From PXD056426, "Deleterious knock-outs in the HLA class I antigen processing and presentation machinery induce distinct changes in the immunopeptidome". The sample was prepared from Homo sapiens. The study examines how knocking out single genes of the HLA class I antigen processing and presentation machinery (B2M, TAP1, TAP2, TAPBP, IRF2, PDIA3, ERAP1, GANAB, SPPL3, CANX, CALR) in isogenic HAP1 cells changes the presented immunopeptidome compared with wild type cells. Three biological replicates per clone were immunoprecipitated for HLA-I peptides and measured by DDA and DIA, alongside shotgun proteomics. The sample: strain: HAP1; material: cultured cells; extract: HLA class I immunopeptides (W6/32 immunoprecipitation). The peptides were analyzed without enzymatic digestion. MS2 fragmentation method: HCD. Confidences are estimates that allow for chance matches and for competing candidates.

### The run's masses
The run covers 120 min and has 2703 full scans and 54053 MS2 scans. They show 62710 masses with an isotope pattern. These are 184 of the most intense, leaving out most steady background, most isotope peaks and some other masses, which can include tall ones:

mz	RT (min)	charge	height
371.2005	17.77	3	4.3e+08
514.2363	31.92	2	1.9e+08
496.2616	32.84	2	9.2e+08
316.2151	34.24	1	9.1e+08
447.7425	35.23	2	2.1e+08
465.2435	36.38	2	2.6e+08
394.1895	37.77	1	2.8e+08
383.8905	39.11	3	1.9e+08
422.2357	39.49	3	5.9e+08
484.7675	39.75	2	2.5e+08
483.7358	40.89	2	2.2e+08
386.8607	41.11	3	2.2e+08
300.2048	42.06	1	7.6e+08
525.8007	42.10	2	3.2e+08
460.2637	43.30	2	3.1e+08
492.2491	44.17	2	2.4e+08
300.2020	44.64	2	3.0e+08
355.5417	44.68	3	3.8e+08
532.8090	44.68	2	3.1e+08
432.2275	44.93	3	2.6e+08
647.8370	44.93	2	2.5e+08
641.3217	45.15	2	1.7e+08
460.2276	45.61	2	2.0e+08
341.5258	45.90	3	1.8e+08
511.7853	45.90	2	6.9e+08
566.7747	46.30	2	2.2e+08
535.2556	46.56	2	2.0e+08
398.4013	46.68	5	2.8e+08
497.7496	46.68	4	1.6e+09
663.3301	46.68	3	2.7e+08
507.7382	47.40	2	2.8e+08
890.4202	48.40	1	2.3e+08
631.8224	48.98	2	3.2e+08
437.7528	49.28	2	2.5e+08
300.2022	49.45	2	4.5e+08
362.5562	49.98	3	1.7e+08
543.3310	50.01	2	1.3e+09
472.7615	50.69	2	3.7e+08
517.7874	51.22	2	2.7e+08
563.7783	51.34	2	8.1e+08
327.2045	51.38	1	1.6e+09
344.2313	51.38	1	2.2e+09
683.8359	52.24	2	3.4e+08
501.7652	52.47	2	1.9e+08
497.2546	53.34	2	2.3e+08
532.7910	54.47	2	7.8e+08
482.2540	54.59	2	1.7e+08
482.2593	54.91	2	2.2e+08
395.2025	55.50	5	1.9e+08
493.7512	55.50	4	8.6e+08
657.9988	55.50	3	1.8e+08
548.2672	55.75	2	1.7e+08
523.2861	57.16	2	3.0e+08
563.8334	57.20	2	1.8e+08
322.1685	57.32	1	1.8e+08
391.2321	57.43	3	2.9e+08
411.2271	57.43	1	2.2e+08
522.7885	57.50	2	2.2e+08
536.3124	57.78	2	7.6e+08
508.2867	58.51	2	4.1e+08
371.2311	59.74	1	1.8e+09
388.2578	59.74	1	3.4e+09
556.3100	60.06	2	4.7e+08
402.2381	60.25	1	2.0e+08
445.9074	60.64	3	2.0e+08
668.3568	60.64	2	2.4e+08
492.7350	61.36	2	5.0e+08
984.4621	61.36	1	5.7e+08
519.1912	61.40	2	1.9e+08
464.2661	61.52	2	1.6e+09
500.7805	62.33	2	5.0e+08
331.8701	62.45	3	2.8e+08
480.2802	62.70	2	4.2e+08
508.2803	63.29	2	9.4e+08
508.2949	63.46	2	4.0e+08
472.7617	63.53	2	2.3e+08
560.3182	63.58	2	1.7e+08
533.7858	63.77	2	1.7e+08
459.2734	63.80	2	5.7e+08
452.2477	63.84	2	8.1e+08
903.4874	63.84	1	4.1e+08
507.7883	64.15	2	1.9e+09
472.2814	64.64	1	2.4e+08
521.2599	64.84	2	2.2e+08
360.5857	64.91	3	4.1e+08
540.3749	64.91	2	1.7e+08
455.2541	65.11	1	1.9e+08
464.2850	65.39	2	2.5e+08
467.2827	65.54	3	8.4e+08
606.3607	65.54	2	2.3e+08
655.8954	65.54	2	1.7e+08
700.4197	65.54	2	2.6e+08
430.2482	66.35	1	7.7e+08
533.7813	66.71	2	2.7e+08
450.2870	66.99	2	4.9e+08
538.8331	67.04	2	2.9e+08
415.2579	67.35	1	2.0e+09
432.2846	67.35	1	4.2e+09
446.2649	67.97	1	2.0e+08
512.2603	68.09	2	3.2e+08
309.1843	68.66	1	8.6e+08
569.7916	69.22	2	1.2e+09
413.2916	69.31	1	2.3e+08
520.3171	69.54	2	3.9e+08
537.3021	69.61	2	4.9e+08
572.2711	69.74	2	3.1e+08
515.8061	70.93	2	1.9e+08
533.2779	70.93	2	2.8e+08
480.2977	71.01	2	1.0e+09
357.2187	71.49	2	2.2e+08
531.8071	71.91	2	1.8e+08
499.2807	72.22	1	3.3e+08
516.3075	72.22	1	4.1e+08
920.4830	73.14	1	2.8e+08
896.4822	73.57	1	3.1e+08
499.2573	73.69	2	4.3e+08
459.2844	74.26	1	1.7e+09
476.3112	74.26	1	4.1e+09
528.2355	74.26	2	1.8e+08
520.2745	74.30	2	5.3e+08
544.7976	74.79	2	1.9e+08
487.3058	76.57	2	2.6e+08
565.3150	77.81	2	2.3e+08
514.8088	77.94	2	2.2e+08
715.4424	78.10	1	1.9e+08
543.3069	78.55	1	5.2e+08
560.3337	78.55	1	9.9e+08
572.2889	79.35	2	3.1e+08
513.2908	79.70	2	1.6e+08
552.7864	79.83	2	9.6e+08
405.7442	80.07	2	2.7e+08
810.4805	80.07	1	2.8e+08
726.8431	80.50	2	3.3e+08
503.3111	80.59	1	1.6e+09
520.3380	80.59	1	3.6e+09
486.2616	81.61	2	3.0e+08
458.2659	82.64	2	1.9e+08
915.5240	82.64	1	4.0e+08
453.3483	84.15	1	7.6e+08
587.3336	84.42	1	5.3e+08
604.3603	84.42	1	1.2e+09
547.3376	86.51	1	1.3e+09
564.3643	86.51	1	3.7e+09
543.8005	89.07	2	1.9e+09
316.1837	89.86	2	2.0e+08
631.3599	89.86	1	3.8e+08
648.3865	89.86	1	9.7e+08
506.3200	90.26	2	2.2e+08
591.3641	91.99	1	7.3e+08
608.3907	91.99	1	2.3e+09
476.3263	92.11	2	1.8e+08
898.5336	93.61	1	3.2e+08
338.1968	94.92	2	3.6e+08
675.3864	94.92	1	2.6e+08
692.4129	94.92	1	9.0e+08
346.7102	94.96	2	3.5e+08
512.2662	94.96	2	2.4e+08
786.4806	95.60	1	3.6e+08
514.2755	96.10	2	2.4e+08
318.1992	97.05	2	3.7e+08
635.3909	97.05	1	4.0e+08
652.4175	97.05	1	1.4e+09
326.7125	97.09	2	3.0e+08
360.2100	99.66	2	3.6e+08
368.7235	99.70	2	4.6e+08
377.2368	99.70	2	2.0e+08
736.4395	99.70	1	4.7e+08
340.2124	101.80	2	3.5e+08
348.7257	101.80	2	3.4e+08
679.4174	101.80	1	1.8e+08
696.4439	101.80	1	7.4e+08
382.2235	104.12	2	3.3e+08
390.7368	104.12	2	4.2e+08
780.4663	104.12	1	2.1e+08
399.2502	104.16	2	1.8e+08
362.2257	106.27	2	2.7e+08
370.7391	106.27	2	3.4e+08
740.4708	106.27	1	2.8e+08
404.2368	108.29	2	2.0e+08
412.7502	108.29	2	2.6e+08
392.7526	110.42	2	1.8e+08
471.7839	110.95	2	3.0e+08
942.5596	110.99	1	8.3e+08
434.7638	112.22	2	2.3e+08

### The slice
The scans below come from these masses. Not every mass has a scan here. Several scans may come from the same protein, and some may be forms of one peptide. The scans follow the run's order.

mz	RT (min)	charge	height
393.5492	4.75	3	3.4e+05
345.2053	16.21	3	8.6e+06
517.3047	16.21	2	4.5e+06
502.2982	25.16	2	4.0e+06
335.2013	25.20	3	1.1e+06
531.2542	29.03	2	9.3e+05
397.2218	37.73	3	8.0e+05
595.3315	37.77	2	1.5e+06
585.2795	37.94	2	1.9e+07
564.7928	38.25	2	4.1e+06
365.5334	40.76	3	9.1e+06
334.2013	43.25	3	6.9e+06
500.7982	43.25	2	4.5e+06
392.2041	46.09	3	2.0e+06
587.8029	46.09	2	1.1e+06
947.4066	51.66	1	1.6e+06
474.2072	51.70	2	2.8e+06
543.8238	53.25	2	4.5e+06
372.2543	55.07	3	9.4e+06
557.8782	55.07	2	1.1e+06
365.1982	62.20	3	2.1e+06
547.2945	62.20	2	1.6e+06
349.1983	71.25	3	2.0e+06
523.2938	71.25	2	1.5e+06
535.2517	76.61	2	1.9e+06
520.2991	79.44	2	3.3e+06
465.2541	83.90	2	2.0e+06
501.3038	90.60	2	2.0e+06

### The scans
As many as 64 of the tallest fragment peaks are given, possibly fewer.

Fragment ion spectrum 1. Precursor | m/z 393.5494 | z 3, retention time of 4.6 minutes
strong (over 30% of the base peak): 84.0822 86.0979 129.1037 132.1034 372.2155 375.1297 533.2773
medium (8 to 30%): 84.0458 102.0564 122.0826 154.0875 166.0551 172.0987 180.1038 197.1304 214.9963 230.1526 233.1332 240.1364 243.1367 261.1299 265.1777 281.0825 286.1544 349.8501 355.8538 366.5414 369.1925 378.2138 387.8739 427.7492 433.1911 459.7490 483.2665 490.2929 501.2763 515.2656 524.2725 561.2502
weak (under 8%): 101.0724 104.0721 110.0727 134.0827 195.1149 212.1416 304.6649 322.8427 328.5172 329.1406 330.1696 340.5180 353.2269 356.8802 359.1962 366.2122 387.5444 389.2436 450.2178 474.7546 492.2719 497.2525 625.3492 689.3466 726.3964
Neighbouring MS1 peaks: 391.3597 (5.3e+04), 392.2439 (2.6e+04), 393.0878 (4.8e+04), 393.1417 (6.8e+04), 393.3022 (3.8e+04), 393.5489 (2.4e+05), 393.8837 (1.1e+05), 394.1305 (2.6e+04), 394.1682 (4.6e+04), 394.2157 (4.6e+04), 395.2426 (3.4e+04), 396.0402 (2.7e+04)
Putative peptide: REM[+15.9949]QKTKEL
Assignment confidence: 99%
Source protein: Centromere protein R (ITGB3BP, Q13352)
Ion assignments: 84.0458 immonium E-H2O, 84.0822 immonium K-NH3, 86.0979 immonium L/I, 101.0724 immonium Q, 102.0564 immonium E, 132.1034 y1, 243.1367 y2-H2O, 286.1544 b2, 359.1962 TKE internal, 369.1925 b3-CH4SO, 372.2155 y3-NH3, 387.5444 precursor-H2O³⁺, 387.8739 precursor-NH3³⁺, 389.2436 y3, 433.1911 b3, 459.7490 b7²⁺, 490.2929 y4, 497.2525 b4-CH4SO, 515.2656 b8-H2O²⁺, 524.2725 b8²⁺, 561.2502 b4, 625.3492 b5-CH4SO, 689.3466 b5, 726.3964 b6-CH4SO

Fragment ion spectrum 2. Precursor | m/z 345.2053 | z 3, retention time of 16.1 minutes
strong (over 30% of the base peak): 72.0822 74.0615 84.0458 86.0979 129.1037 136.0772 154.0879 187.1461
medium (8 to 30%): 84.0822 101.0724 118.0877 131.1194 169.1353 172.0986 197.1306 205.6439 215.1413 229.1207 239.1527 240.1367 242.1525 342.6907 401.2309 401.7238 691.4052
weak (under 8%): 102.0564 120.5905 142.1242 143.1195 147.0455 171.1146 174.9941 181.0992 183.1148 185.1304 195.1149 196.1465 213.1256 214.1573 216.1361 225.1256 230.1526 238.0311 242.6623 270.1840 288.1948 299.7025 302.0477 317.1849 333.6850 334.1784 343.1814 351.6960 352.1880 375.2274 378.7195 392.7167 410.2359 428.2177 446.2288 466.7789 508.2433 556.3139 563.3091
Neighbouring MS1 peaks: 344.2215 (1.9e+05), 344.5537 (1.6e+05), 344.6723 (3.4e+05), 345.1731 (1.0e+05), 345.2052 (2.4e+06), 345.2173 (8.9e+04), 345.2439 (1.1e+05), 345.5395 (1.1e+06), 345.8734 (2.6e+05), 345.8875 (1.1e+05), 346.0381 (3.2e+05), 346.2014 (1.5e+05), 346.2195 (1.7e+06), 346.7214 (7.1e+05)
Putative peptide: TLQKSTKEV
Assignment confidence: 99%
Source protein: Transcription intermediary factor 1-beta (TRIM28, Q13263)
Ion assignments: 72.0822 immonium V, 74.0615 a1, 84.0458 immonium E-H2O, 84.0822 immonium K-NH3, 86.0979 immonium L/I, 101.0724 immonium Q, 102.0564 immonium E, 118.0877 y1, 187.1461 a2, 197.1306 b2-H2O, 214.1573 LQ-CO internal, 215.1413 b2, 216.1361 KS internal, 229.1207 y2-H2O, 230.1526 TK internal, 242.1525 LQ internal, 317.1849 KST internal, 375.2274 y3, 401.2309 y7-H2O²⁺, 401.7238 y7-NH3²⁺, 410.2359 y7²⁺, 446.2288 STKE internal, 466.7789 y8²⁺, 563.3091 y5, 691.4052 y6

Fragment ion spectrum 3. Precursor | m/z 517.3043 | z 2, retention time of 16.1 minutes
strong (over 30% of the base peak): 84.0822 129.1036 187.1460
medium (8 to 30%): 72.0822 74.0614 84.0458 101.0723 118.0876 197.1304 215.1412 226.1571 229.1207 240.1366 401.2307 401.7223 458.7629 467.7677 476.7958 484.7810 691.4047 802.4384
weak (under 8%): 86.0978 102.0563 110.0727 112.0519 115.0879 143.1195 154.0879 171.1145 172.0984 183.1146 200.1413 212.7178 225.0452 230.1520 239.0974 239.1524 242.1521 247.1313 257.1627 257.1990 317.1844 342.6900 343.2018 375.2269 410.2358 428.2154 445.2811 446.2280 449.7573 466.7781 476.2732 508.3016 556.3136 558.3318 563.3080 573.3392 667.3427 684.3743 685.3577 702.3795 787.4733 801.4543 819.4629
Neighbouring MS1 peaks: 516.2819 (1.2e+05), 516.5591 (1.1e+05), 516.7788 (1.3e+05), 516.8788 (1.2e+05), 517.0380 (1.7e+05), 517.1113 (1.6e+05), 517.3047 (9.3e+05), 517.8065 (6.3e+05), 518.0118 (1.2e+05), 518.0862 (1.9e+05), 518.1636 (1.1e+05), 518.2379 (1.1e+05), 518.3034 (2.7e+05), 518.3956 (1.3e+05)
Same neutral mass as scan 2, at another charge and at about the same time. Shared peaks include that scan's b2, y1, y3, y5, y6, y7²⁺ and y8²⁺.
Putative peptide: TLQKSTKEV
Assignment confidence: 99%
Source protein: Transcription intermediary factor 1-beta (TRIM28, Q13263)
Ion assignments: 72.0822 immonium V, 74.0614 a1, 84.0458 immonium E-H2O, 84.0822 immonium K-NH3, 86.0978 immonium L/I, 101.0723 immonium Q, 102.0563 immonium E, 118.0876 y1, 187.1460 a2, 197.1304 b2-H2O, 215.1412 b2, 229.1207 y2-H2O, 230.1520 TK internal, 242.1521 LQ internal, 247.1313 y2, 257.1627 QK internal, 317.1844 KST internal, 343.2018 b3, 375.2269 y3, 401.2307 y7-H2O²⁺, 401.7223 y7-NH3²⁺, 410.2358 y7²⁺, 445.2811 KSTK internal, 446.2280 STKE internal, 449.7573 b8-H2O²⁺, 458.7629 b8²⁺, 466.7781 y8²⁺, 476.2732 y4, 508.3016 precursor-H2O²⁺, 558.3318 b5, 563.3080 y5, 691.4047 y6, 787.4733 b7, 801.4543 y7-H2O, 802.4384 y7-NH3, 819.4629 y7

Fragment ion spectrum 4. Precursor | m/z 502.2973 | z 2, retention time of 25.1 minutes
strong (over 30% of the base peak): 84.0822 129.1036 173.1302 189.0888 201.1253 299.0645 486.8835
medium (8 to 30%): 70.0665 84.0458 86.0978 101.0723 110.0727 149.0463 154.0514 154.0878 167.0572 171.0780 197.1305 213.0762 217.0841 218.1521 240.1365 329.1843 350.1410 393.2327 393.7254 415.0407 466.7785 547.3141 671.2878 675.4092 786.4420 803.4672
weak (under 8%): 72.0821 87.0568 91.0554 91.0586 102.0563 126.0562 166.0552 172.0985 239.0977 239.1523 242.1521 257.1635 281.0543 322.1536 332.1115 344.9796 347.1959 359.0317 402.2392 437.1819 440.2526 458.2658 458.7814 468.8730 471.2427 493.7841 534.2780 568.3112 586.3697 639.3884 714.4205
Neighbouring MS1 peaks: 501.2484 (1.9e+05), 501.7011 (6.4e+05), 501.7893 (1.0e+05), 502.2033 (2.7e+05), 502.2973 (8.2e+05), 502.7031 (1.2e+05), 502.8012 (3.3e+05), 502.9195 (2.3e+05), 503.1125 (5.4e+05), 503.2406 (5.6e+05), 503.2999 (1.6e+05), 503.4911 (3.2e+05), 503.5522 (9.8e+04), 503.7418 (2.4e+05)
Putative peptide: SLQKSIEKA
Assignment confidence: 99%
Source protein: Meiotic nuclear division protein 1 homolog (MND1, Q9BWT6)
Ion assignments: 84.0458 immonium E-H2O, 84.0822 immonium K-NH3, 86.0978 immonium L/I, 101.0723 immonium Q, 102.0563 immonium E, 173.1302 a2, 201.1253 b2, 218.1521 y2, 329.1843 b3, 347.1959 y3, 393.2327 y7-H2O²⁺, 393.7254 b7²⁺, 402.2392 y7²⁺, 440.2526 b4-NH3, 458.2658 KSIE internal, 458.7814 y8²⁺, 493.7841 precursor-NH3²⁺, 547.3141 y5, 639.3884 b6-H2O, 675.4092 y6, 786.4420 b7, 803.4672 y7

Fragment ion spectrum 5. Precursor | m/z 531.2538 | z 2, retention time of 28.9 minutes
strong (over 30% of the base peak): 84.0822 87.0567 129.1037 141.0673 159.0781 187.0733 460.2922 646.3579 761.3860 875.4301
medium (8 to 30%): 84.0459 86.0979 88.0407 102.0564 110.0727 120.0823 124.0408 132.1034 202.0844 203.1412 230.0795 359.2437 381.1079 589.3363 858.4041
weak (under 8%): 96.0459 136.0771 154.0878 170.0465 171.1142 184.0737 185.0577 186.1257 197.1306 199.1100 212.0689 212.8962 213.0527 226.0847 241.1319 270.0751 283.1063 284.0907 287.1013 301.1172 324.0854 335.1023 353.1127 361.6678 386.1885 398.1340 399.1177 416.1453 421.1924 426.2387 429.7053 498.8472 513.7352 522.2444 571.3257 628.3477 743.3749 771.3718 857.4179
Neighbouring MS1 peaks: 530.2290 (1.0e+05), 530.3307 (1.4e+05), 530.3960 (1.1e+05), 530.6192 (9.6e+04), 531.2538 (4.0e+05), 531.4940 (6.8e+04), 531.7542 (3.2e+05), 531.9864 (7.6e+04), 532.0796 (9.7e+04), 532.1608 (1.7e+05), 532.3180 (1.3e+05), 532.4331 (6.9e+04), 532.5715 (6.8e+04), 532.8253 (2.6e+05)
Putative peptide: GENDGETRAL
Assignment confidence: 99%
Source protein: E3 ubiquitin-protein ligase HERC2 (HERC2, O95714)
Ion assignments: 84.0459 immonium E-H2O, 86.0979 immonium L/I, 87.0567 immonium N, 88.0407 immonium D, 102.0564 immonium E, 132.1034 y1, 159.0781 a2, 187.0733 b2, 202.0844 ND-CO internal, 203.1412 y2, 230.0795 ND internal, 283.1063 b3-H2O, 284.0907 b3-NH3, 287.1013 NDG internal, 301.1172 b3, 359.2437 y3, 398.1340 b4-H2O, 399.1177 b4-NH3, 416.1453 b4, 429.7053 y8-NH3²⁺, 460.2922 y4, 522.2444 precursor-H2O²⁺, 571.3257 y5-H2O, 589.3363 y5, 628.3477 y6-H2O, 646.3579 y6, 743.3749 y7-H2O, 761.3860 y7, 857.4179 y8-H2O, 858.4041 y8-NH3, 875.4301 y8

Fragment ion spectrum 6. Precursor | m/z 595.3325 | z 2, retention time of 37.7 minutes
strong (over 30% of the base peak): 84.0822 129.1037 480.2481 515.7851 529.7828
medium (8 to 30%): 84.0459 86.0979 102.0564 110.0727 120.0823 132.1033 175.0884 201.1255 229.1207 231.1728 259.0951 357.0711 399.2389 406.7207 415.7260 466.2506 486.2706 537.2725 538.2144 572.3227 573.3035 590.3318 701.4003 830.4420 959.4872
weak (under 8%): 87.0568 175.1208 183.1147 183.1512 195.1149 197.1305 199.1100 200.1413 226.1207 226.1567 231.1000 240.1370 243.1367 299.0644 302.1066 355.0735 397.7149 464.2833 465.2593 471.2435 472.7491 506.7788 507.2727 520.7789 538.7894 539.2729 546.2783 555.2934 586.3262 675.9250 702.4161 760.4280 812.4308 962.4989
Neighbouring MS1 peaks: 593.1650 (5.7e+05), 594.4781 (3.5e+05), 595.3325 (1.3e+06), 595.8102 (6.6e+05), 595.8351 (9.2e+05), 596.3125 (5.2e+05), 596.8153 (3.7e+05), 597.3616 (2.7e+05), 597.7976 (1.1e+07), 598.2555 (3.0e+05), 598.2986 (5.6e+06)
Putative peptide: REISSKEEVL
Assignment confidence: 99%
Source protein: Transcription factor TFIIIB component B'' homolog (BDP1, A6H8Y1)
Ion assignments: 84.0459 immonium E-H2O, 84.0822 immonium K-NH3, 86.0979 immonium L/I, 102.0564 immonium E, 132.1033 y1, 231.1728 y2, 399.2389 b3, 406.7207 b7-H2O²⁺, 415.7260 b7²⁺, 471.2435 y4-H2O, 480.2481 b8²⁺, 486.2706 b4, 520.7789 b9-H2O²⁺, 529.7828 b9²⁺, 555.2934 b5-H2O, 573.3035 b5, 586.3262 precursor-H2O²⁺, 701.4003 b6, 812.4308 b7-H2O, 830.4420 b7, 959.4872 b8

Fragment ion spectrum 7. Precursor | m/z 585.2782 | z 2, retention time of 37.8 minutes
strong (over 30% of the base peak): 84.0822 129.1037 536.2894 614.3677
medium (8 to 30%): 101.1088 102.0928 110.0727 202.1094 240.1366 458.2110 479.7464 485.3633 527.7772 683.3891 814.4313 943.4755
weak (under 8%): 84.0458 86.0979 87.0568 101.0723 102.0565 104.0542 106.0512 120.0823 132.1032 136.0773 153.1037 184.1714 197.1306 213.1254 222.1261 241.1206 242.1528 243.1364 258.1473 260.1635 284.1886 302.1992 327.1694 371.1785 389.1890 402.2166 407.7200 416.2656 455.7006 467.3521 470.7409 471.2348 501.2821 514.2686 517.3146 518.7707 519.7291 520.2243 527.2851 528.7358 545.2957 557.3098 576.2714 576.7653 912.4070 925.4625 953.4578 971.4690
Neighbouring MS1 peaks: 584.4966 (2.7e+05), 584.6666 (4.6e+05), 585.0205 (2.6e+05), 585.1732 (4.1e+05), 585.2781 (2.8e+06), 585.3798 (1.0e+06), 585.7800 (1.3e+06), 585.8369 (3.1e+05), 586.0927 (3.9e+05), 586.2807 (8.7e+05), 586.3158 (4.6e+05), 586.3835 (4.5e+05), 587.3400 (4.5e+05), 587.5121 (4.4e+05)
Putative peptide: no reliable match

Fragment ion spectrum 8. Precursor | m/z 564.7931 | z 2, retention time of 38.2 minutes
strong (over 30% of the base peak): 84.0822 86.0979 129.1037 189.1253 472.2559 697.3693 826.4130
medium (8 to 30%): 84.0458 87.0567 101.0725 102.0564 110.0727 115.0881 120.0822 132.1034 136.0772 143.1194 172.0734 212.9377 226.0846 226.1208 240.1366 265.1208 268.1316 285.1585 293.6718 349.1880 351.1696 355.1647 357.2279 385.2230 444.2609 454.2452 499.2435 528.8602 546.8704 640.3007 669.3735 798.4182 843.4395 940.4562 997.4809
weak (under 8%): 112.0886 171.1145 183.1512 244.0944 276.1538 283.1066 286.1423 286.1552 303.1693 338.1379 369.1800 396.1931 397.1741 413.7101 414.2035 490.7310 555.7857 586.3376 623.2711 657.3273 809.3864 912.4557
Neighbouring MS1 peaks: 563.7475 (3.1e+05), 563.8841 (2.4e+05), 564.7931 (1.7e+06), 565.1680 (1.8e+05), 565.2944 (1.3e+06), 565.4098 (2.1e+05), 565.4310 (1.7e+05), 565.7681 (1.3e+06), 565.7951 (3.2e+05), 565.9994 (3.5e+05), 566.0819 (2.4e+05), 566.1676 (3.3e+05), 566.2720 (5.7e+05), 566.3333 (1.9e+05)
Putative peptide: REVSPQENGL
Assignment confidence: 99%
Source protein: Transcription factor TFIIIB component B'' homolog (BDP1, A6H8Y1)
Ion assignments: 84.0458 immonium E-H2O, 86.0979 immonium L/I, 87.0567 immonium N, 101.0725 immonium Q, 102.0564 immonium E, 112.0886 immonium R-NH3, 132.1034 y1, 171.1145 y2-H2O, 172.0734 NG internal, 189.1253 y2, 226.0846 EN-H2O internal, 226.1208 PQ internal, 244.0944 EN internal, 276.1538 b5-H2O²⁺, 285.1585 b5²⁺, 286.1423 y3-NH3, 286.1552 b2, 303.1693 y3, 349.1880 b6²⁺, 355.1647 PQE internal, 357.2279 a3, 385.2230 b3, 413.7101 b7²⁺, 414.2035 y4-H2O, 444.2609 a4, 454.2452 b4-H2O, 472.2559 b4, 490.7310 b9-NH3²⁺, 499.2435 b9²⁺, 555.7857 precursor-H2O²⁺, 640.3007 y6-NH3, 657.3273 y6, 669.3735 a6, 697.3693 b6, 798.4182 a7, 809.3864 b7-NH3, 826.4130 b7, 912.4557 a8, 940.4562 b8, 997.4809 b9

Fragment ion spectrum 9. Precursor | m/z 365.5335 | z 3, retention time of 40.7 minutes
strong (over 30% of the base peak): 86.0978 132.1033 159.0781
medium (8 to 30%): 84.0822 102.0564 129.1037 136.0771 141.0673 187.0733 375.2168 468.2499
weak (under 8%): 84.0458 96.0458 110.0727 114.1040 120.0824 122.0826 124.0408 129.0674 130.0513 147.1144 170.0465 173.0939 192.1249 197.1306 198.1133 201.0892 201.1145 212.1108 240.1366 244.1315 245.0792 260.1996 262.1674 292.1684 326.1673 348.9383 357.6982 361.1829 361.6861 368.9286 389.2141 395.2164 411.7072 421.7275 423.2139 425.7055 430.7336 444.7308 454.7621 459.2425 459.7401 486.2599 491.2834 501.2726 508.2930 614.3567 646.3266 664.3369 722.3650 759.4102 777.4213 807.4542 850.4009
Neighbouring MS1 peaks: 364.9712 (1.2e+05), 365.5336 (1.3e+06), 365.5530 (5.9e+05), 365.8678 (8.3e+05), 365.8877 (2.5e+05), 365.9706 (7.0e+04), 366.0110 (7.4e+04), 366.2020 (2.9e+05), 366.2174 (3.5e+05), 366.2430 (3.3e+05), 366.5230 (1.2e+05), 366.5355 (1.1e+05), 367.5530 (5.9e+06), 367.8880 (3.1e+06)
Putative peptide: GEYKKDELL
Assignment confidence: 95%
Source protein: Poly [ADP-ribose] polymerase tankyrase-1 (TNKS, O95271) (or a close relative)
Ion assignments: 84.0458 immonium E-H2O, 84.0822 immonium K-NH3, 86.0978 immonium L/I, 102.0564 immonium E, 132.1033 y1, 136.0771 immonium Y, 159.0781 a2, 187.0733 b2, 244.1315 KD internal, 245.0792 DE internal, 292.1684 YK internal, 361.1829 b6²⁺, 425.7055 b7²⁺, 454.7621 y7²⁺, 486.2599 KDEL internal, 501.2726 KKDE internal, 850.4009 b7

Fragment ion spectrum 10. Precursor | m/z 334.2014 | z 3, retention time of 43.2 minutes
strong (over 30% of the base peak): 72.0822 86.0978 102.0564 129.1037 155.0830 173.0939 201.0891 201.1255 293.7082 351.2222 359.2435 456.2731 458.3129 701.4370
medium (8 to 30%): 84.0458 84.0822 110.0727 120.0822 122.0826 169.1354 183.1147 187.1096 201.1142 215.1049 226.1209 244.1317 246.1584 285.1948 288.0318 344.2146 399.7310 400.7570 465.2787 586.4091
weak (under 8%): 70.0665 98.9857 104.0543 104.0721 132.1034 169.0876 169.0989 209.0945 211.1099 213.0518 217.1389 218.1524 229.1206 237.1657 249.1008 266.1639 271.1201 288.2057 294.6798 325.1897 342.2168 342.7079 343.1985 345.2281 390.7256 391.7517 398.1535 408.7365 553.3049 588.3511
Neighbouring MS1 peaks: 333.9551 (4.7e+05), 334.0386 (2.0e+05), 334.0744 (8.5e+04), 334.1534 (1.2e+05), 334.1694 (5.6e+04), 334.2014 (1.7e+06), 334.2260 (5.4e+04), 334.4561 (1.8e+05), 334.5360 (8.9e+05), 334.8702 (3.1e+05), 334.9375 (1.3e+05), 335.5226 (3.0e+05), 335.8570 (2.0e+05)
Putative peptide: AEVDKVARL
Assignment confidence: 99%
Source protein: Protein angel homolog 1 (ANGEL1, Q9UNK9)
Ion assignments: 72.0822 immonium V, 84.0458 immonium E-H2O, 84.0822 immonium K-NH3, 86.0978 immonium L/I, 102.0564 immonium E, 132.1034 y1, 173.0939 a2, 187.1096 VD-CO internal, 201.0891 b2, 201.1255 EV-CO internal, 211.1099 EV-H2O internal, 215.1049 VD internal, 229.1206 EV internal, 244.1317 DK internal, 285.1948 y5-NH3²⁺, 288.2057 y2, 293.7082 y5²⁺, 342.2168 y3-NH3, 342.7079 y6-NH3²⁺, 343.1985 VDK internal, 351.2222 y6²⁺, 359.2435 y3, 391.7517 y7-H2O²⁺, 400.7570 y7²⁺, 456.2731 y8-H2O²⁺, 458.3129 y4, 465.2787 y8²⁺, 586.4091 y5, 701.4370 y6

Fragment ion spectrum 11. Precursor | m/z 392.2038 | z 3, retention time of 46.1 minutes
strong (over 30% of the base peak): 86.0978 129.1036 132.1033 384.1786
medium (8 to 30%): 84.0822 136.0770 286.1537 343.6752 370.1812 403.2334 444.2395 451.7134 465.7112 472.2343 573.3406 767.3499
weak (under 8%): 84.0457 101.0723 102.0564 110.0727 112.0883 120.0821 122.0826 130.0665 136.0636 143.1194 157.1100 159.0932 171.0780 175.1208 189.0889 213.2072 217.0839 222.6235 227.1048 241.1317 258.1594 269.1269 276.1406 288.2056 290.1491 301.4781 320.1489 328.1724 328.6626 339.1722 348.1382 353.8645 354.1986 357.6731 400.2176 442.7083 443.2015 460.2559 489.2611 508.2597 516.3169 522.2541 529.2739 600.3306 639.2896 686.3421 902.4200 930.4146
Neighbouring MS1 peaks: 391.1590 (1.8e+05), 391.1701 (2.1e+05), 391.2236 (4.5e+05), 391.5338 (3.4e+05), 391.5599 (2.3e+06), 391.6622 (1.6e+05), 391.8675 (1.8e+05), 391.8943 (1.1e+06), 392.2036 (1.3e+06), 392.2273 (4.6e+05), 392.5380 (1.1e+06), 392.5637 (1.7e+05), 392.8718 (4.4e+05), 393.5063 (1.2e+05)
Putative peptide: SEHERQYLL
Assignment confidence: 98%
Source protein: DNA-directed RNA polymerase III subunit RPC5 (POLR3E, Q9NVU0)
Ion assignments: 84.0457 immonium E-H2O, 86.0978 immonium L/I, 101.0723 immonium Q, 102.0564 immonium E, 110.0727 immonium H, 112.0883 immonium R-NH3, 132.1033 y1, 136.0770 immonium Y, 189.0889 a2, 217.0839 b2, 320.1489 b5²⁺, 384.1786 b6²⁺, 465.7112 b7²⁺, 522.2541 b8²⁺, 639.2896 b5, 767.3499 b6, 902.4200 a7, 930.4146 b7
Further peaks fit a co-eluting peptide: REWKGIDRL (3+, m/z 391.56): 286.1537 b2, 288.2056 y2, 403.2334 y3, 472.2343 b3, 516.3169 y4, 573.3406 y5, 600.3306 b4

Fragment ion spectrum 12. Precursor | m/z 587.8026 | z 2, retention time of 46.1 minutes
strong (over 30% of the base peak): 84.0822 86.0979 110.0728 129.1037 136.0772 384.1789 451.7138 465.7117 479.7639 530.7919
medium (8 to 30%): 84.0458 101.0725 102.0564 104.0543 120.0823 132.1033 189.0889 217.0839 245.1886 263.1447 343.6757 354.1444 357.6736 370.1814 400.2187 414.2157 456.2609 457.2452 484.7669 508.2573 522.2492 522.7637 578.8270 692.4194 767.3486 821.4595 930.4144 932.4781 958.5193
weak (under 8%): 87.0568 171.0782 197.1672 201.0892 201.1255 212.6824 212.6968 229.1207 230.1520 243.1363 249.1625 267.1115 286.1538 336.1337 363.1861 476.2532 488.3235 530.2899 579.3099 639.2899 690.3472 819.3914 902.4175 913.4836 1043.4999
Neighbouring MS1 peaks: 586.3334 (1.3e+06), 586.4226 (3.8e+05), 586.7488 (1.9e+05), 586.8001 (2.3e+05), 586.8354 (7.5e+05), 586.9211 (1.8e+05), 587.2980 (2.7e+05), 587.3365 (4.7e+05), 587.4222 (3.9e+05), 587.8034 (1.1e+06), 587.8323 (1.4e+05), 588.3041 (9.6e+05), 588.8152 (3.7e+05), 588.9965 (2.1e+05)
Same neutral mass as scan 11, at another charge and at about the same time. The peaks in common include that scan's b2, b5, b6, b6²⁺, b7, b7²⁺, b8²⁺ and y1.
Putative peptide: SEHERQYLL
Assignment confidence: 99%
Source protein: DNA-directed RNA polymerase III subunit RPC5 (POLR3E, Q9NVU0)
Ion assignments: 84.0458 immonium E-H2O, 86.0979 immonium L/I, 101.0725 immonium Q, 102.0564 immonium E, 110.0728 immonium H, 132.1033 y1, 136.0772 immonium Y, 189.0889 a2, 217.0839 b2, 245.1886 y2, 267.1115 EH internal, 286.1538 ER internal, 336.1337 b3-H2O, 354.1444 b3, 384.1789 b6²⁺, 414.2157 ERQ internal, 465.7117 b7²⁺, 479.7639 y7²⁺, 522.2492 b8²⁺, 639.2899 b5, 692.4194 y5, 767.3486 b6, 821.4595 y6, 902.4175 a7, 930.4144 b7, 958.5193 y7, 1043.4999 b8

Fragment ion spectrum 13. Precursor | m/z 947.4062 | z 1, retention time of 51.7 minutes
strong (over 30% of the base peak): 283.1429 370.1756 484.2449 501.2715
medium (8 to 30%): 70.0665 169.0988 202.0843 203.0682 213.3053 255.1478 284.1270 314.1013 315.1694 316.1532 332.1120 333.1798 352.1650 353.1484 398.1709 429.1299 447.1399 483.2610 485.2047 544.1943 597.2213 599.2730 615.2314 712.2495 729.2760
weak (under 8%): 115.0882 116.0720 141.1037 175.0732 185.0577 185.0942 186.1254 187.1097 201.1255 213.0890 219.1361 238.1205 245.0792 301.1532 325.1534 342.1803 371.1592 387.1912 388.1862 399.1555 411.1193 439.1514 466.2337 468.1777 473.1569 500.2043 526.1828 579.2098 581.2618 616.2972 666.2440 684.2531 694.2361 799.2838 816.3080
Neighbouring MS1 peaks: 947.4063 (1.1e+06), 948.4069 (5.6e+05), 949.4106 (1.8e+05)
Putative peptide: DSEDPANSL
Assignment confidence: 99%
Source protein: Integral membrane protein 2A (ITM2A, O43736)
Ion assignments: 70.0665 immonium P, 141.1037 PA-CO internal, 169.0988 PA internal, 175.0732 a2, 185.0942 DP-CO internal, 201.1255 y2-H2O, 202.0843 NS internal, 203.0682 b2, 213.0890 DP internal, 219.1361 y2, 245.0792 ED internal, 283.1429 PAN internal, 284.1270 DPA internal, 315.1694 y3-H2O, 332.1120 b3, 333.1798 y3, 370.1756 PANS internal, 387.1912 y4-NH3, 398.1709 DPAN internal, 429.1299 b4-H2O, 447.1399 b4, 483.2610 y5-H2O, 484.2449 y5-NH3, 501.2715 y5, 526.1828 b5-H2O, 544.1943 b5, 597.2213 b6-H2O, 599.2730 y6-NH3, 615.2314 b6, 616.2972 y6, 712.2495 b7-NH3, 729.2760 b7, 799.2838 b8-NH3, 816.3080 b8

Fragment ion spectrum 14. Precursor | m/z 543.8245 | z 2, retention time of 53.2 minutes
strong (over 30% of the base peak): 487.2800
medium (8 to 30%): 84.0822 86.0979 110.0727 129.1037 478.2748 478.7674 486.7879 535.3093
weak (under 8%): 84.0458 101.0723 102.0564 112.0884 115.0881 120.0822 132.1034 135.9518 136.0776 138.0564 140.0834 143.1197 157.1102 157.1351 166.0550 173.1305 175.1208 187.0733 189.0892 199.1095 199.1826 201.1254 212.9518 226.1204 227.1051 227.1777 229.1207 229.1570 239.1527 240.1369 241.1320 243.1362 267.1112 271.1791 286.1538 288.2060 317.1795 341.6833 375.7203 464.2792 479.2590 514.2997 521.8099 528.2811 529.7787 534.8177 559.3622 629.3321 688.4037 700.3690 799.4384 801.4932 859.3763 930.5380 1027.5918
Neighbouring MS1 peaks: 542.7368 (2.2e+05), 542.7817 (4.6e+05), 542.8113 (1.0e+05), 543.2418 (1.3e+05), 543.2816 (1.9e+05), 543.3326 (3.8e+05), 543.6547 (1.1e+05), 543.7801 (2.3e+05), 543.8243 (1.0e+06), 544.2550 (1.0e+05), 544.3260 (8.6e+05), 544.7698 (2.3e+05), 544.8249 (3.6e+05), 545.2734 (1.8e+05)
Putative peptide: RELEGTLRL
Assignment confidence: 99%
Source protein: Spectrin beta chain, non-erythrocytic 5 (SPTBN5, Q9NRC6)
Ion assignments: 84.0458 immonium E-H2O, 86.0979 immonium L/I, 102.0564 immonium E, 112.0884 immonium R-NH3, 132.1034 y1, 271.1791 y2-NH3, 286.1538 b2, 288.2060 y2, 478.2748 b8²⁺, 528.2811 b4, 534.8177 precursor-H2O²⁺, 535.3093 precursor-NH3²⁺, 559.3622 y5, 688.4037 y6, 799.4384 b7, 801.4932 y7, 930.5380 y8

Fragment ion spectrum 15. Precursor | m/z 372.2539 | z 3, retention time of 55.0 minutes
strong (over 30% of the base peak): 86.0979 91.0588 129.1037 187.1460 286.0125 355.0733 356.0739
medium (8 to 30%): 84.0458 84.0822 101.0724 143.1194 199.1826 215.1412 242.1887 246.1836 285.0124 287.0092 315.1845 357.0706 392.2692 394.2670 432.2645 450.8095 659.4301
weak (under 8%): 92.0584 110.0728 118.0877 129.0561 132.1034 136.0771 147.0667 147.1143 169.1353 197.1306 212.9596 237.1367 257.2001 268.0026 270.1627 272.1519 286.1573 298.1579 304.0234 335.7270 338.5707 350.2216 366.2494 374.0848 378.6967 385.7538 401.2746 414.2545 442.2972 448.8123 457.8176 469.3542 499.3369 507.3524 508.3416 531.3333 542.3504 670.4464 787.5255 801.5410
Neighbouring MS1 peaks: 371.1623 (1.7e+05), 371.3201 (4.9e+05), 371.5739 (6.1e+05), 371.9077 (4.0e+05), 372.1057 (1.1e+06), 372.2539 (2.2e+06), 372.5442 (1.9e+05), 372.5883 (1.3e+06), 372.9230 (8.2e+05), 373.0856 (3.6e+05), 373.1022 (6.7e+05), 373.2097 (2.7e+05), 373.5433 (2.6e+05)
Putative peptide: TLLKKVWKV
Assignment confidence: 99%
Source protein: Centrosomal protein POC5 (POC5, Q8NA72)
Ion assignments: 84.0822 immonium K-NH3, 86.0979 immonium L/I, 118.0877 y1, 187.1460 a2, 197.1306 b2-H2O, 215.1412 b2, 246.1836 y2, 338.5707 y8³⁺, 366.2494 precursor-H2O³⁺, 385.7538 y6-NH3²⁺, 394.2670 y6²⁺, 414.2545 y3-H2O, 432.2645 y3, 442.2972 y7-NH3²⁺, 450.8095 y7²⁺, 469.3542 LKKV internal, 499.3369 b8²⁺, 507.3524 y8²⁺, 531.3333 y4, 542.3504 KKVW internal, 659.4301 y5, 787.5255 y6

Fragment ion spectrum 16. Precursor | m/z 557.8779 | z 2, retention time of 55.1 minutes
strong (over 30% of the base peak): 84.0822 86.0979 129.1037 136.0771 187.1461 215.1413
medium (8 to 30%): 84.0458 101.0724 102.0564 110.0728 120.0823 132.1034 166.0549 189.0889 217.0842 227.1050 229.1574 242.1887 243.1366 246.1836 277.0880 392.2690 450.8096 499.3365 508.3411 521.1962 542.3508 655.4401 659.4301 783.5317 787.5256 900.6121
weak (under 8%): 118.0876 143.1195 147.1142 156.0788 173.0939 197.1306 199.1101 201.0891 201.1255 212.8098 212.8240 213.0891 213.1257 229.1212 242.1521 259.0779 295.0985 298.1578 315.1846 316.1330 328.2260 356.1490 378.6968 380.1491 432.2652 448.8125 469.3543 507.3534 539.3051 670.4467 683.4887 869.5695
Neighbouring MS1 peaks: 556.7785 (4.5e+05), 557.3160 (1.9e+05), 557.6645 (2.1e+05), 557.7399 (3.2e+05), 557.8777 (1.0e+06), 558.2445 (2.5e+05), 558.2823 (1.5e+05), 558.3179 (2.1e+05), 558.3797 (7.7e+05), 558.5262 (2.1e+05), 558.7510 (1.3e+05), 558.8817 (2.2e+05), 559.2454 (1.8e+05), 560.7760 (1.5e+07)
Same neutral mass as scan 15, at another charge and at about the same time. Recurring here: that scan's b8²⁺, y1, y2, y3, y5, y6, y7²⁺ and y8²⁺.
Putative peptide: TLLKKVWKV
Assignment confidence: 99%
Source protein: Centrosomal protein POC5 (POC5, Q8NA72)
Ion assignments: 84.0822 immonium K-NH3, 86.0979 immonium L/I, 118.0876 y1, 187.1461 a2, 197.1306 b2-H2O, 215.1413 b2, 229.1574 y2-NH3, 246.1836 y2, 328.2260 b3, 432.2652 y3, 450.8096 y7²⁺, 469.3543 LKKV internal, 499.3365 b8²⁺, 507.3534 y8²⁺, 542.3508 KKVW internal, 659.4301 y5, 683.4887 b6, 787.5256 y6, 869.5695 b7, 900.6121 y7

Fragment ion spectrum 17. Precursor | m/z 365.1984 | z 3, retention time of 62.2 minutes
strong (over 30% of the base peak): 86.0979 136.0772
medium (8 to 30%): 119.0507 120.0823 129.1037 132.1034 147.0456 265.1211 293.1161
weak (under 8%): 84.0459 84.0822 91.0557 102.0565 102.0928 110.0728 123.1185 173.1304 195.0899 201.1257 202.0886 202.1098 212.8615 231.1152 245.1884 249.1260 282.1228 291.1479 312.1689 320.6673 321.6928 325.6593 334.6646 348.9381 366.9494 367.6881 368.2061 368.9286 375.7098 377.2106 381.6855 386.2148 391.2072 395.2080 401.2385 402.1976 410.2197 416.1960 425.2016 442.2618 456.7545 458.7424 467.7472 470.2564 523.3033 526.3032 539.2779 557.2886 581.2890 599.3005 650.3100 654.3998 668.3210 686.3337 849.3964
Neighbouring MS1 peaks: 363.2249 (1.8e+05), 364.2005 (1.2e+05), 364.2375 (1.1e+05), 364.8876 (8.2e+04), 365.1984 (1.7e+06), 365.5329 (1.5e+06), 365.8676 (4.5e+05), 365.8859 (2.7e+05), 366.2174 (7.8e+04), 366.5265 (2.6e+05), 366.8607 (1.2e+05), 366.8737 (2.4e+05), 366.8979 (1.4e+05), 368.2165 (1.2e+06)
Putative peptide: YEFKGHSLL
Assignment confidence: 99%
Source protein: Poly [ADP-ribose] polymerase tankyrase-1 (TNKS, O95271) (or a close relative)
Ion assignments: 84.0459 immonium E-H2O, 84.0822 immonium K-NH3, 86.0979 immonium L/I, 102.0565 immonium E, 110.0728 immonium H, 120.0823 immonium F, 132.1034 y1, 136.0772 immonium Y, 173.1304 SL-CO internal, 195.0899 GH internal, 201.1257 SL internal, 245.1884 y2, 265.1211 a2, 282.1228 GHS internal, 293.1161 b2, 381.6855 b6²⁺, 395.2080 GHSL internal, 401.2385 y7²⁺, 410.2197 KGHS internal, 416.1960 b7-H2O²⁺, 425.2016 b7²⁺, 456.7545 y8-H2O²⁺, 470.2564 FKGH internal, 526.3032 y5, 654.3998 y6, 849.3964 b7

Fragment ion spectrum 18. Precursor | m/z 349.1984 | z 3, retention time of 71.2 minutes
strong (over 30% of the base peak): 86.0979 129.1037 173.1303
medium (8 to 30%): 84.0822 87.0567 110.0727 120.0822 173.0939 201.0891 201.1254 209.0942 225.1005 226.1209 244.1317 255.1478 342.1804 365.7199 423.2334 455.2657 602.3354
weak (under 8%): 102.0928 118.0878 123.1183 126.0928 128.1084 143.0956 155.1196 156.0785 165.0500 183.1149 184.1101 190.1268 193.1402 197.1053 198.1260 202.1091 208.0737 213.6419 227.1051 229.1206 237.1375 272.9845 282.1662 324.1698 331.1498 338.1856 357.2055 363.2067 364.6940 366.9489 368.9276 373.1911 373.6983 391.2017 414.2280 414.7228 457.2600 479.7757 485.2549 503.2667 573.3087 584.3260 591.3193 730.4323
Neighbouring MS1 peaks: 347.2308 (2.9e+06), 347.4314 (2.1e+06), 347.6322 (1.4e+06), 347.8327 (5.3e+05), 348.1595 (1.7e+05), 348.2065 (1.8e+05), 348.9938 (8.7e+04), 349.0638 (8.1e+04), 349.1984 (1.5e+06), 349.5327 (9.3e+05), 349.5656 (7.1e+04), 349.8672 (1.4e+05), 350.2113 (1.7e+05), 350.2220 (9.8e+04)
Putative peptide: SLDKFLSHV
Assignment confidence: 99%
Source protein: Hemoglobin subunit theta-1 (HBQ1, P09105) (or a close relative)
Ion assignments: 84.0822 immonium K-NH3, 86.0979 immonium L/I, 110.0727 immonium H, 118.0878 y1, 120.0822 immonium F, 173.1303 a2, 183.1149 b2-H2O, 197.1053 SH-CO internal, 201.1254 b2, 225.1005 SH internal, 229.1206 LD internal, 237.1375 y2-H2O, 244.1317 DK internal, 255.1478 y2, 324.1698 y3-H2O, 338.1856 LSH internal, 342.1804 y3, 357.2055 y6-NH3²⁺, 365.7199 y6²⁺, 391.2017 DKF internal, 414.2280 y7-H2O²⁺, 414.7228 y7-NH3²⁺, 423.2334 y7²⁺, 455.2657 y4, 479.7757 y8²⁺, 485.2549 FLSH internal, 573.3087 b5-H2O, 584.3260 y5-H2O, 591.3193 b5, 602.3354 y5, 730.4323 y6

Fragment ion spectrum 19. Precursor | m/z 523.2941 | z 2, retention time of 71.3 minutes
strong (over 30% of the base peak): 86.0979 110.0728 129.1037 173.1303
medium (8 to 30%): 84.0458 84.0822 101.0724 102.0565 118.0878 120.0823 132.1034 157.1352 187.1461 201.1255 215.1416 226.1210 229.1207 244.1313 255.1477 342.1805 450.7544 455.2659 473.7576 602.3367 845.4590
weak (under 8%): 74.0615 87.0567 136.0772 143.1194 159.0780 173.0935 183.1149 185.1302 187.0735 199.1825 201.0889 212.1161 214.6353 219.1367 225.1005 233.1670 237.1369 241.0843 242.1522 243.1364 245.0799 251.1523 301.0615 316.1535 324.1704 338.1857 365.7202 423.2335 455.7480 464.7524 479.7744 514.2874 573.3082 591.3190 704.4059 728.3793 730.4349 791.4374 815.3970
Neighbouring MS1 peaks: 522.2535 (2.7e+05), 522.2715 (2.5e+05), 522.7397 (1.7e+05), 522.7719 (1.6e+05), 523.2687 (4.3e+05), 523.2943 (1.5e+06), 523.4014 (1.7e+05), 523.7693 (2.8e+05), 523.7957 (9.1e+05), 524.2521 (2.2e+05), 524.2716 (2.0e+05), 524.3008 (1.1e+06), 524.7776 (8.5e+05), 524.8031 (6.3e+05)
The same neutral mass as scan 18, at another charge and at about the same time. Recurring here: that scan's y2, y3, y4, y5, y6, y6²⁺, y7²⁺ and y8²⁺.
Putative peptide: SLDKFLSHV
Assignment confidence: 99%
Source protein: Hemoglobin subunit theta-1 (HBQ1, P09105) (or a close relative)
Ion assignments: 84.0822 immonium K-NH3, 86.0979 immonium L/I, 110.0728 immonium H, 118.0878 y1, 120.0823 immonium F, 173.1303 a2, 183.1149 b2-H2O, 201.1255 b2, 225.1005 SH internal, 229.1207 LD internal, 237.1369 y2-H2O, 244.1313 DK internal, 255.1477 y2, 316.1535 b3, 324.1704 y3-H2O, 338.1857 LSH internal, 342.1805 y3, 365.7202 y6²⁺, 423.2335 y7²⁺, 455.2659 y4, 455.7480 b8-H2O²⁺, 464.7524 b8²⁺, 479.7744 y8²⁺, 514.2874 precursor-H2O²⁺, 573.3082 b5-H2O, 591.3190 b5, 602.3367 y5, 704.4059 b6, 730.4349 y6, 791.4374 b7, 845.4590 y7

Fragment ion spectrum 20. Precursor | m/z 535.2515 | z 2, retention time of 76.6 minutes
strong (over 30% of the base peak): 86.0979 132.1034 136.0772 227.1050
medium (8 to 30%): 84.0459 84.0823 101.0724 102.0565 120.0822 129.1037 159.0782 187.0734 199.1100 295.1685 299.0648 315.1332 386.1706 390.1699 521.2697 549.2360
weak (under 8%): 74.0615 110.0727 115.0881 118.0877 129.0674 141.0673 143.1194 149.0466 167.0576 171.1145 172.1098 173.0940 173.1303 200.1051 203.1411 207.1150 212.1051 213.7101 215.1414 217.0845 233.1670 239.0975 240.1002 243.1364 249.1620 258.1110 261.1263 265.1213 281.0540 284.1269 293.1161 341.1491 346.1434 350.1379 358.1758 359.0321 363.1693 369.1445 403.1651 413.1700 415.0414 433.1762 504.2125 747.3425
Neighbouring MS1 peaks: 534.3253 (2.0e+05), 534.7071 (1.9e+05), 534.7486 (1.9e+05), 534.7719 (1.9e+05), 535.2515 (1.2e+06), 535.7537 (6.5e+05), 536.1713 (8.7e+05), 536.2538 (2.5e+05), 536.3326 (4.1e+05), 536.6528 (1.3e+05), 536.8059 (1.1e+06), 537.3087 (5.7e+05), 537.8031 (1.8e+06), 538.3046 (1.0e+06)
Putative peptide: GEQAYPEYL
Assignment confidence: 99%
Source protein: Poly [ADP-ribose] polymerase tankyrase-1 (TNKS, O95271) (or a close relative)
Ion assignments: 84.0459 immonium E-H2O, 86.0979 immonium L/I, 101.0724 immonium Q, 102.0565 immonium E, 132.1034 y1, 136.0772 immonium Y, 159.0782 a2, 172.1098 QA-CO internal, 187.0734 b2, 199.1100 PE-CO internal, 200.1051 QA internal, 227.1050 PE internal, 240.1002 EQ-H2O internal, 258.1110 EQ internal, 261.1263 YP internal, 265.1213 EY-CO internal, 293.1161 EY internal, 295.1685 y2, 315.1332 b3, 358.1758 a4, 363.1693 QAY internal, 369.1445 b4-NH3, 386.1706 b4, 390.1699 YPE internal, 521.2697 y4, 549.2360 b5

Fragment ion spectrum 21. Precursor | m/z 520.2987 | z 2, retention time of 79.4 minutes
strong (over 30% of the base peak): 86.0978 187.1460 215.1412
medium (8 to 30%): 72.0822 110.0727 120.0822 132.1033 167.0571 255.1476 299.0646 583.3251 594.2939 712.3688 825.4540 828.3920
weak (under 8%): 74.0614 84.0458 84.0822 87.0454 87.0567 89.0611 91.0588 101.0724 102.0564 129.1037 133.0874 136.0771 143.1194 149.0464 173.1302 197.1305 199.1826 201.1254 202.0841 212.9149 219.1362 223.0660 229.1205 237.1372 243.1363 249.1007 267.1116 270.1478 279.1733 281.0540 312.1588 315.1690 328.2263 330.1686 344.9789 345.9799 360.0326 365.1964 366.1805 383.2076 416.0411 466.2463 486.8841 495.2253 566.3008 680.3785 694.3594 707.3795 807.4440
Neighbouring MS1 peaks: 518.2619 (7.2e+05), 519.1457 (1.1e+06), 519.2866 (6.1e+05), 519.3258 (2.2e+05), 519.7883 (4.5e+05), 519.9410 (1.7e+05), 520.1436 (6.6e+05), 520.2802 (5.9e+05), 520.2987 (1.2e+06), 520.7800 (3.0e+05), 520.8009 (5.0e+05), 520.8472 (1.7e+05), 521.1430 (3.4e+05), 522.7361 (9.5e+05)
Putative peptide: TLLESIQHV
Assignment confidence: 99%
Source protein: E3 ubiquitin-protein ligase HERC2 (HERC2, O95714)
Ion assignments: 72.0822 immonium V, 74.0614 a1, 84.0458 immonium E-H2O, 86.0978 immonium L/I, 101.0724 immonium Q, 102.0564 immonium E, 110.0727 immonium H, 173.1302 SI-CO internal, 187.1460 a2, 197.1305 b2-H2O, 201.1254 SI internal, 215.1412 b2, 237.1372 y2-H2O, 243.1363 LE internal, 255.1476 y2, 312.1588 LES-H2O internal, 328.2263 b3, 330.1686 LES internal, 365.1964 y3-H2O, 366.1805 y3-NH3, 383.2076 y3, 466.2463 SIQH internal, 566.3008 y5-NH3, 583.3251 y5, 694.3594 y6-H2O, 712.3688 y6, 807.4440 y7-H2O, 825.4540 y7

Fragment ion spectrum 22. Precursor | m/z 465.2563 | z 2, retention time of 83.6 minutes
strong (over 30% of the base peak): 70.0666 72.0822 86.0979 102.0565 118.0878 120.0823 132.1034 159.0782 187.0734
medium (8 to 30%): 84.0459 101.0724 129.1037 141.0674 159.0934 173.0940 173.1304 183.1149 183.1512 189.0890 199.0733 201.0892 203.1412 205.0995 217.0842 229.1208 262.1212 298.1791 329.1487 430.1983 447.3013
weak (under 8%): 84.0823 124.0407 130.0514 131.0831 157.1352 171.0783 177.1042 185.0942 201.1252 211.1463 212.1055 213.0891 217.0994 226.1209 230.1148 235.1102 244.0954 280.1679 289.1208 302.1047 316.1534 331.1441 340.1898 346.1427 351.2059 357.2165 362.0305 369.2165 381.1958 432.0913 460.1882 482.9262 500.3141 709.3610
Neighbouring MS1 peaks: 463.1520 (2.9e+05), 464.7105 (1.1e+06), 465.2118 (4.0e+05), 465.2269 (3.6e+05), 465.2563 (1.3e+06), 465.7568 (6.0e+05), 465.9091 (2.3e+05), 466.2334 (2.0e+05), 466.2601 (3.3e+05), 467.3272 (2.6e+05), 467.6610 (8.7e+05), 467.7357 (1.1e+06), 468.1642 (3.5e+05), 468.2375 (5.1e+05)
Putative peptide: AEQTPLSAL
Assignment confidence: 99%
Source protein: Retinal dehydrogenase 2 (ALDH1A2, O94788) (or a close relative)
Ion assignments: 70.0666 immonium P, 84.0459 immonium E-H2O, 86.0979 immonium L/I, 101.0724 immonium Q, 102.0565 immonium E, 132.1034 y1, 173.0940 a2, 201.0892 b2, 203.1412 y2, 280.1679 PLS-H2O internal, 298.1791 PLS internal, 329.1487 b3, 369.2165 PLSA internal, 430.1983 b4, 500.3141 y5, 709.3610 b7-H2O

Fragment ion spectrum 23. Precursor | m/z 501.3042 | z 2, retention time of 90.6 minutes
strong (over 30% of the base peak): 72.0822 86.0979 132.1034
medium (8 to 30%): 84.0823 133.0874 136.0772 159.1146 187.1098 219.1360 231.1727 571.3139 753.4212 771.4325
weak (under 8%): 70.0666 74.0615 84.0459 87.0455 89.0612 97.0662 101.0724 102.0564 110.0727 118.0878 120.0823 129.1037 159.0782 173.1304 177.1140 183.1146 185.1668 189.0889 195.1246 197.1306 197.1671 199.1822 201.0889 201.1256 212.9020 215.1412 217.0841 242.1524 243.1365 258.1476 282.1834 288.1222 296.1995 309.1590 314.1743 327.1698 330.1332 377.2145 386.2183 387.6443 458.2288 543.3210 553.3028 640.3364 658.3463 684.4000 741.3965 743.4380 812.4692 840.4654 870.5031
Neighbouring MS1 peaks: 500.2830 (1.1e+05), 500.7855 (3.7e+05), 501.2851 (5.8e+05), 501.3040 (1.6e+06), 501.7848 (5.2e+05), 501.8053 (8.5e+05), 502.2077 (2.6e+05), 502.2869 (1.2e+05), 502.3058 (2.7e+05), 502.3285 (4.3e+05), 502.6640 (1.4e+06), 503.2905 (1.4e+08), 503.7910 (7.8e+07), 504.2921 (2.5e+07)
Putative peptide: KEAEILSVL
Assignment confidence: 99%
Source protein: Mitogen-activated protein kinase kinase kinase 20 (MAP3K20, Q9NYL2)
Ion assignments: 72.0822 immonium V, 84.0459 immonium E-H2O, 84.0823 immonium K-NH3, 86.0979 immonium L/I, 102.0564 immonium E, 132.1034 y1, 159.1146 SV-CO internal, 173.1304 LS-CO internal, 183.1146 LS-H2O internal, 187.1098 SV internal, 201.0889 EA internal, 201.1256 LS internal, 215.1412 EI-CO internal, 231.1727 y2, 243.1365 EI internal, 258.1476 b2, 314.1743 AEI internal, 330.1332 EAE internal, 377.2145 b7-H2O²⁺, 386.2183 b7²⁺, 458.2288 b4, 543.3210 a5, 553.3028 b5-H2O, 571.3139 b5, 684.4000 b6, 743.4380 a7, 753.4212 b7-H2O, 771.4325 b7, 870.5031 b8

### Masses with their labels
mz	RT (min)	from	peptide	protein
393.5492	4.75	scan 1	REM[+15.9949]QKTKEL	ITGB3BP
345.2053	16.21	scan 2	TLQKSTKEV	TRIM28
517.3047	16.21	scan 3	TLQKSTKEV	TRIM28
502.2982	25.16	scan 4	SLQKSIEKA	MND1
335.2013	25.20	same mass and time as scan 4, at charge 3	SLQKSIEKA	MND1
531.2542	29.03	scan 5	GENDGETRAL	HERC2
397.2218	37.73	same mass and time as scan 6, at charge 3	REISSKEEVL	BDP1
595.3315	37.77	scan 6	REISSKEEVL	BDP1
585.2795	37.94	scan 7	unassigned	-
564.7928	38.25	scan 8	REVSPQENGL	BDP1
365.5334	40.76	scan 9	GEYKKDELL	TNKS (or a close relative)
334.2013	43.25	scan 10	AEVDKVARL	ANGEL1
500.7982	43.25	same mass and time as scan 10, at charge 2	AEVDKVARL	ANGEL1
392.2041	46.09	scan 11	SEHERQYLL	POLR3E
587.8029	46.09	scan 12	SEHERQYLL	POLR3E
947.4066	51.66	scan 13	DSEDPANSL	ITM2A
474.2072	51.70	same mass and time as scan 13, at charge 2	DSEDPANSL	ITM2A
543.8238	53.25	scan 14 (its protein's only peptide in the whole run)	RELEGTLRL	SPTBN5 (rests on one peptide)
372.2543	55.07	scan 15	TLLKKVWKV	POC5
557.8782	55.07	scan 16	TLLKKVWKV	POC5
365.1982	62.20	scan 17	YEFKGHSLL	TNKS (or a close relative)
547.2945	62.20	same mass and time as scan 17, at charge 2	YEFKGHSLL	TNKS (or a close relative)
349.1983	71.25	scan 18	SLDKFLSHV	HBQ1 (or a close relative)
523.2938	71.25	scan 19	SLDKFLSHV	HBQ1 (or a close relative)
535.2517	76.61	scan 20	GEQAYPEYL	TNKS (or a close relative)
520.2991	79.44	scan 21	TLLESIQHV	HERC2
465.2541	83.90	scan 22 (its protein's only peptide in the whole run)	AEQTPLSAL	ALDH1A2 (or a close relative) (rests on one peptide)
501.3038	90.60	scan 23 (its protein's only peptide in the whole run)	KEAEILSVL	MAP3K20 (rests on one peptide)

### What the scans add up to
- Scans 5 and 21: 2 peptides of E3 ubiquitin-protein ligase HERC2 (HERC2, O95714). These scans cover residues 3797-3806 and 4029-4037 of its 4834 residues.
- Scans 6 and 8: 2 peptides of Transcription factor TFIIIB component B'' homolog (BDP1, A6H8Y1). These scans cover residues 825-834 and 1042-1051 of its 2624 residues.
- Scans 9, 17 and 20: 3 peptides of Poly [ADP-ribose] polymerase tankyrase-1 (TNKS, O95271). These scans cover residues 332-340, 486-494 and 1297-1305 of its 1327 residues. Each could also come from a close relative.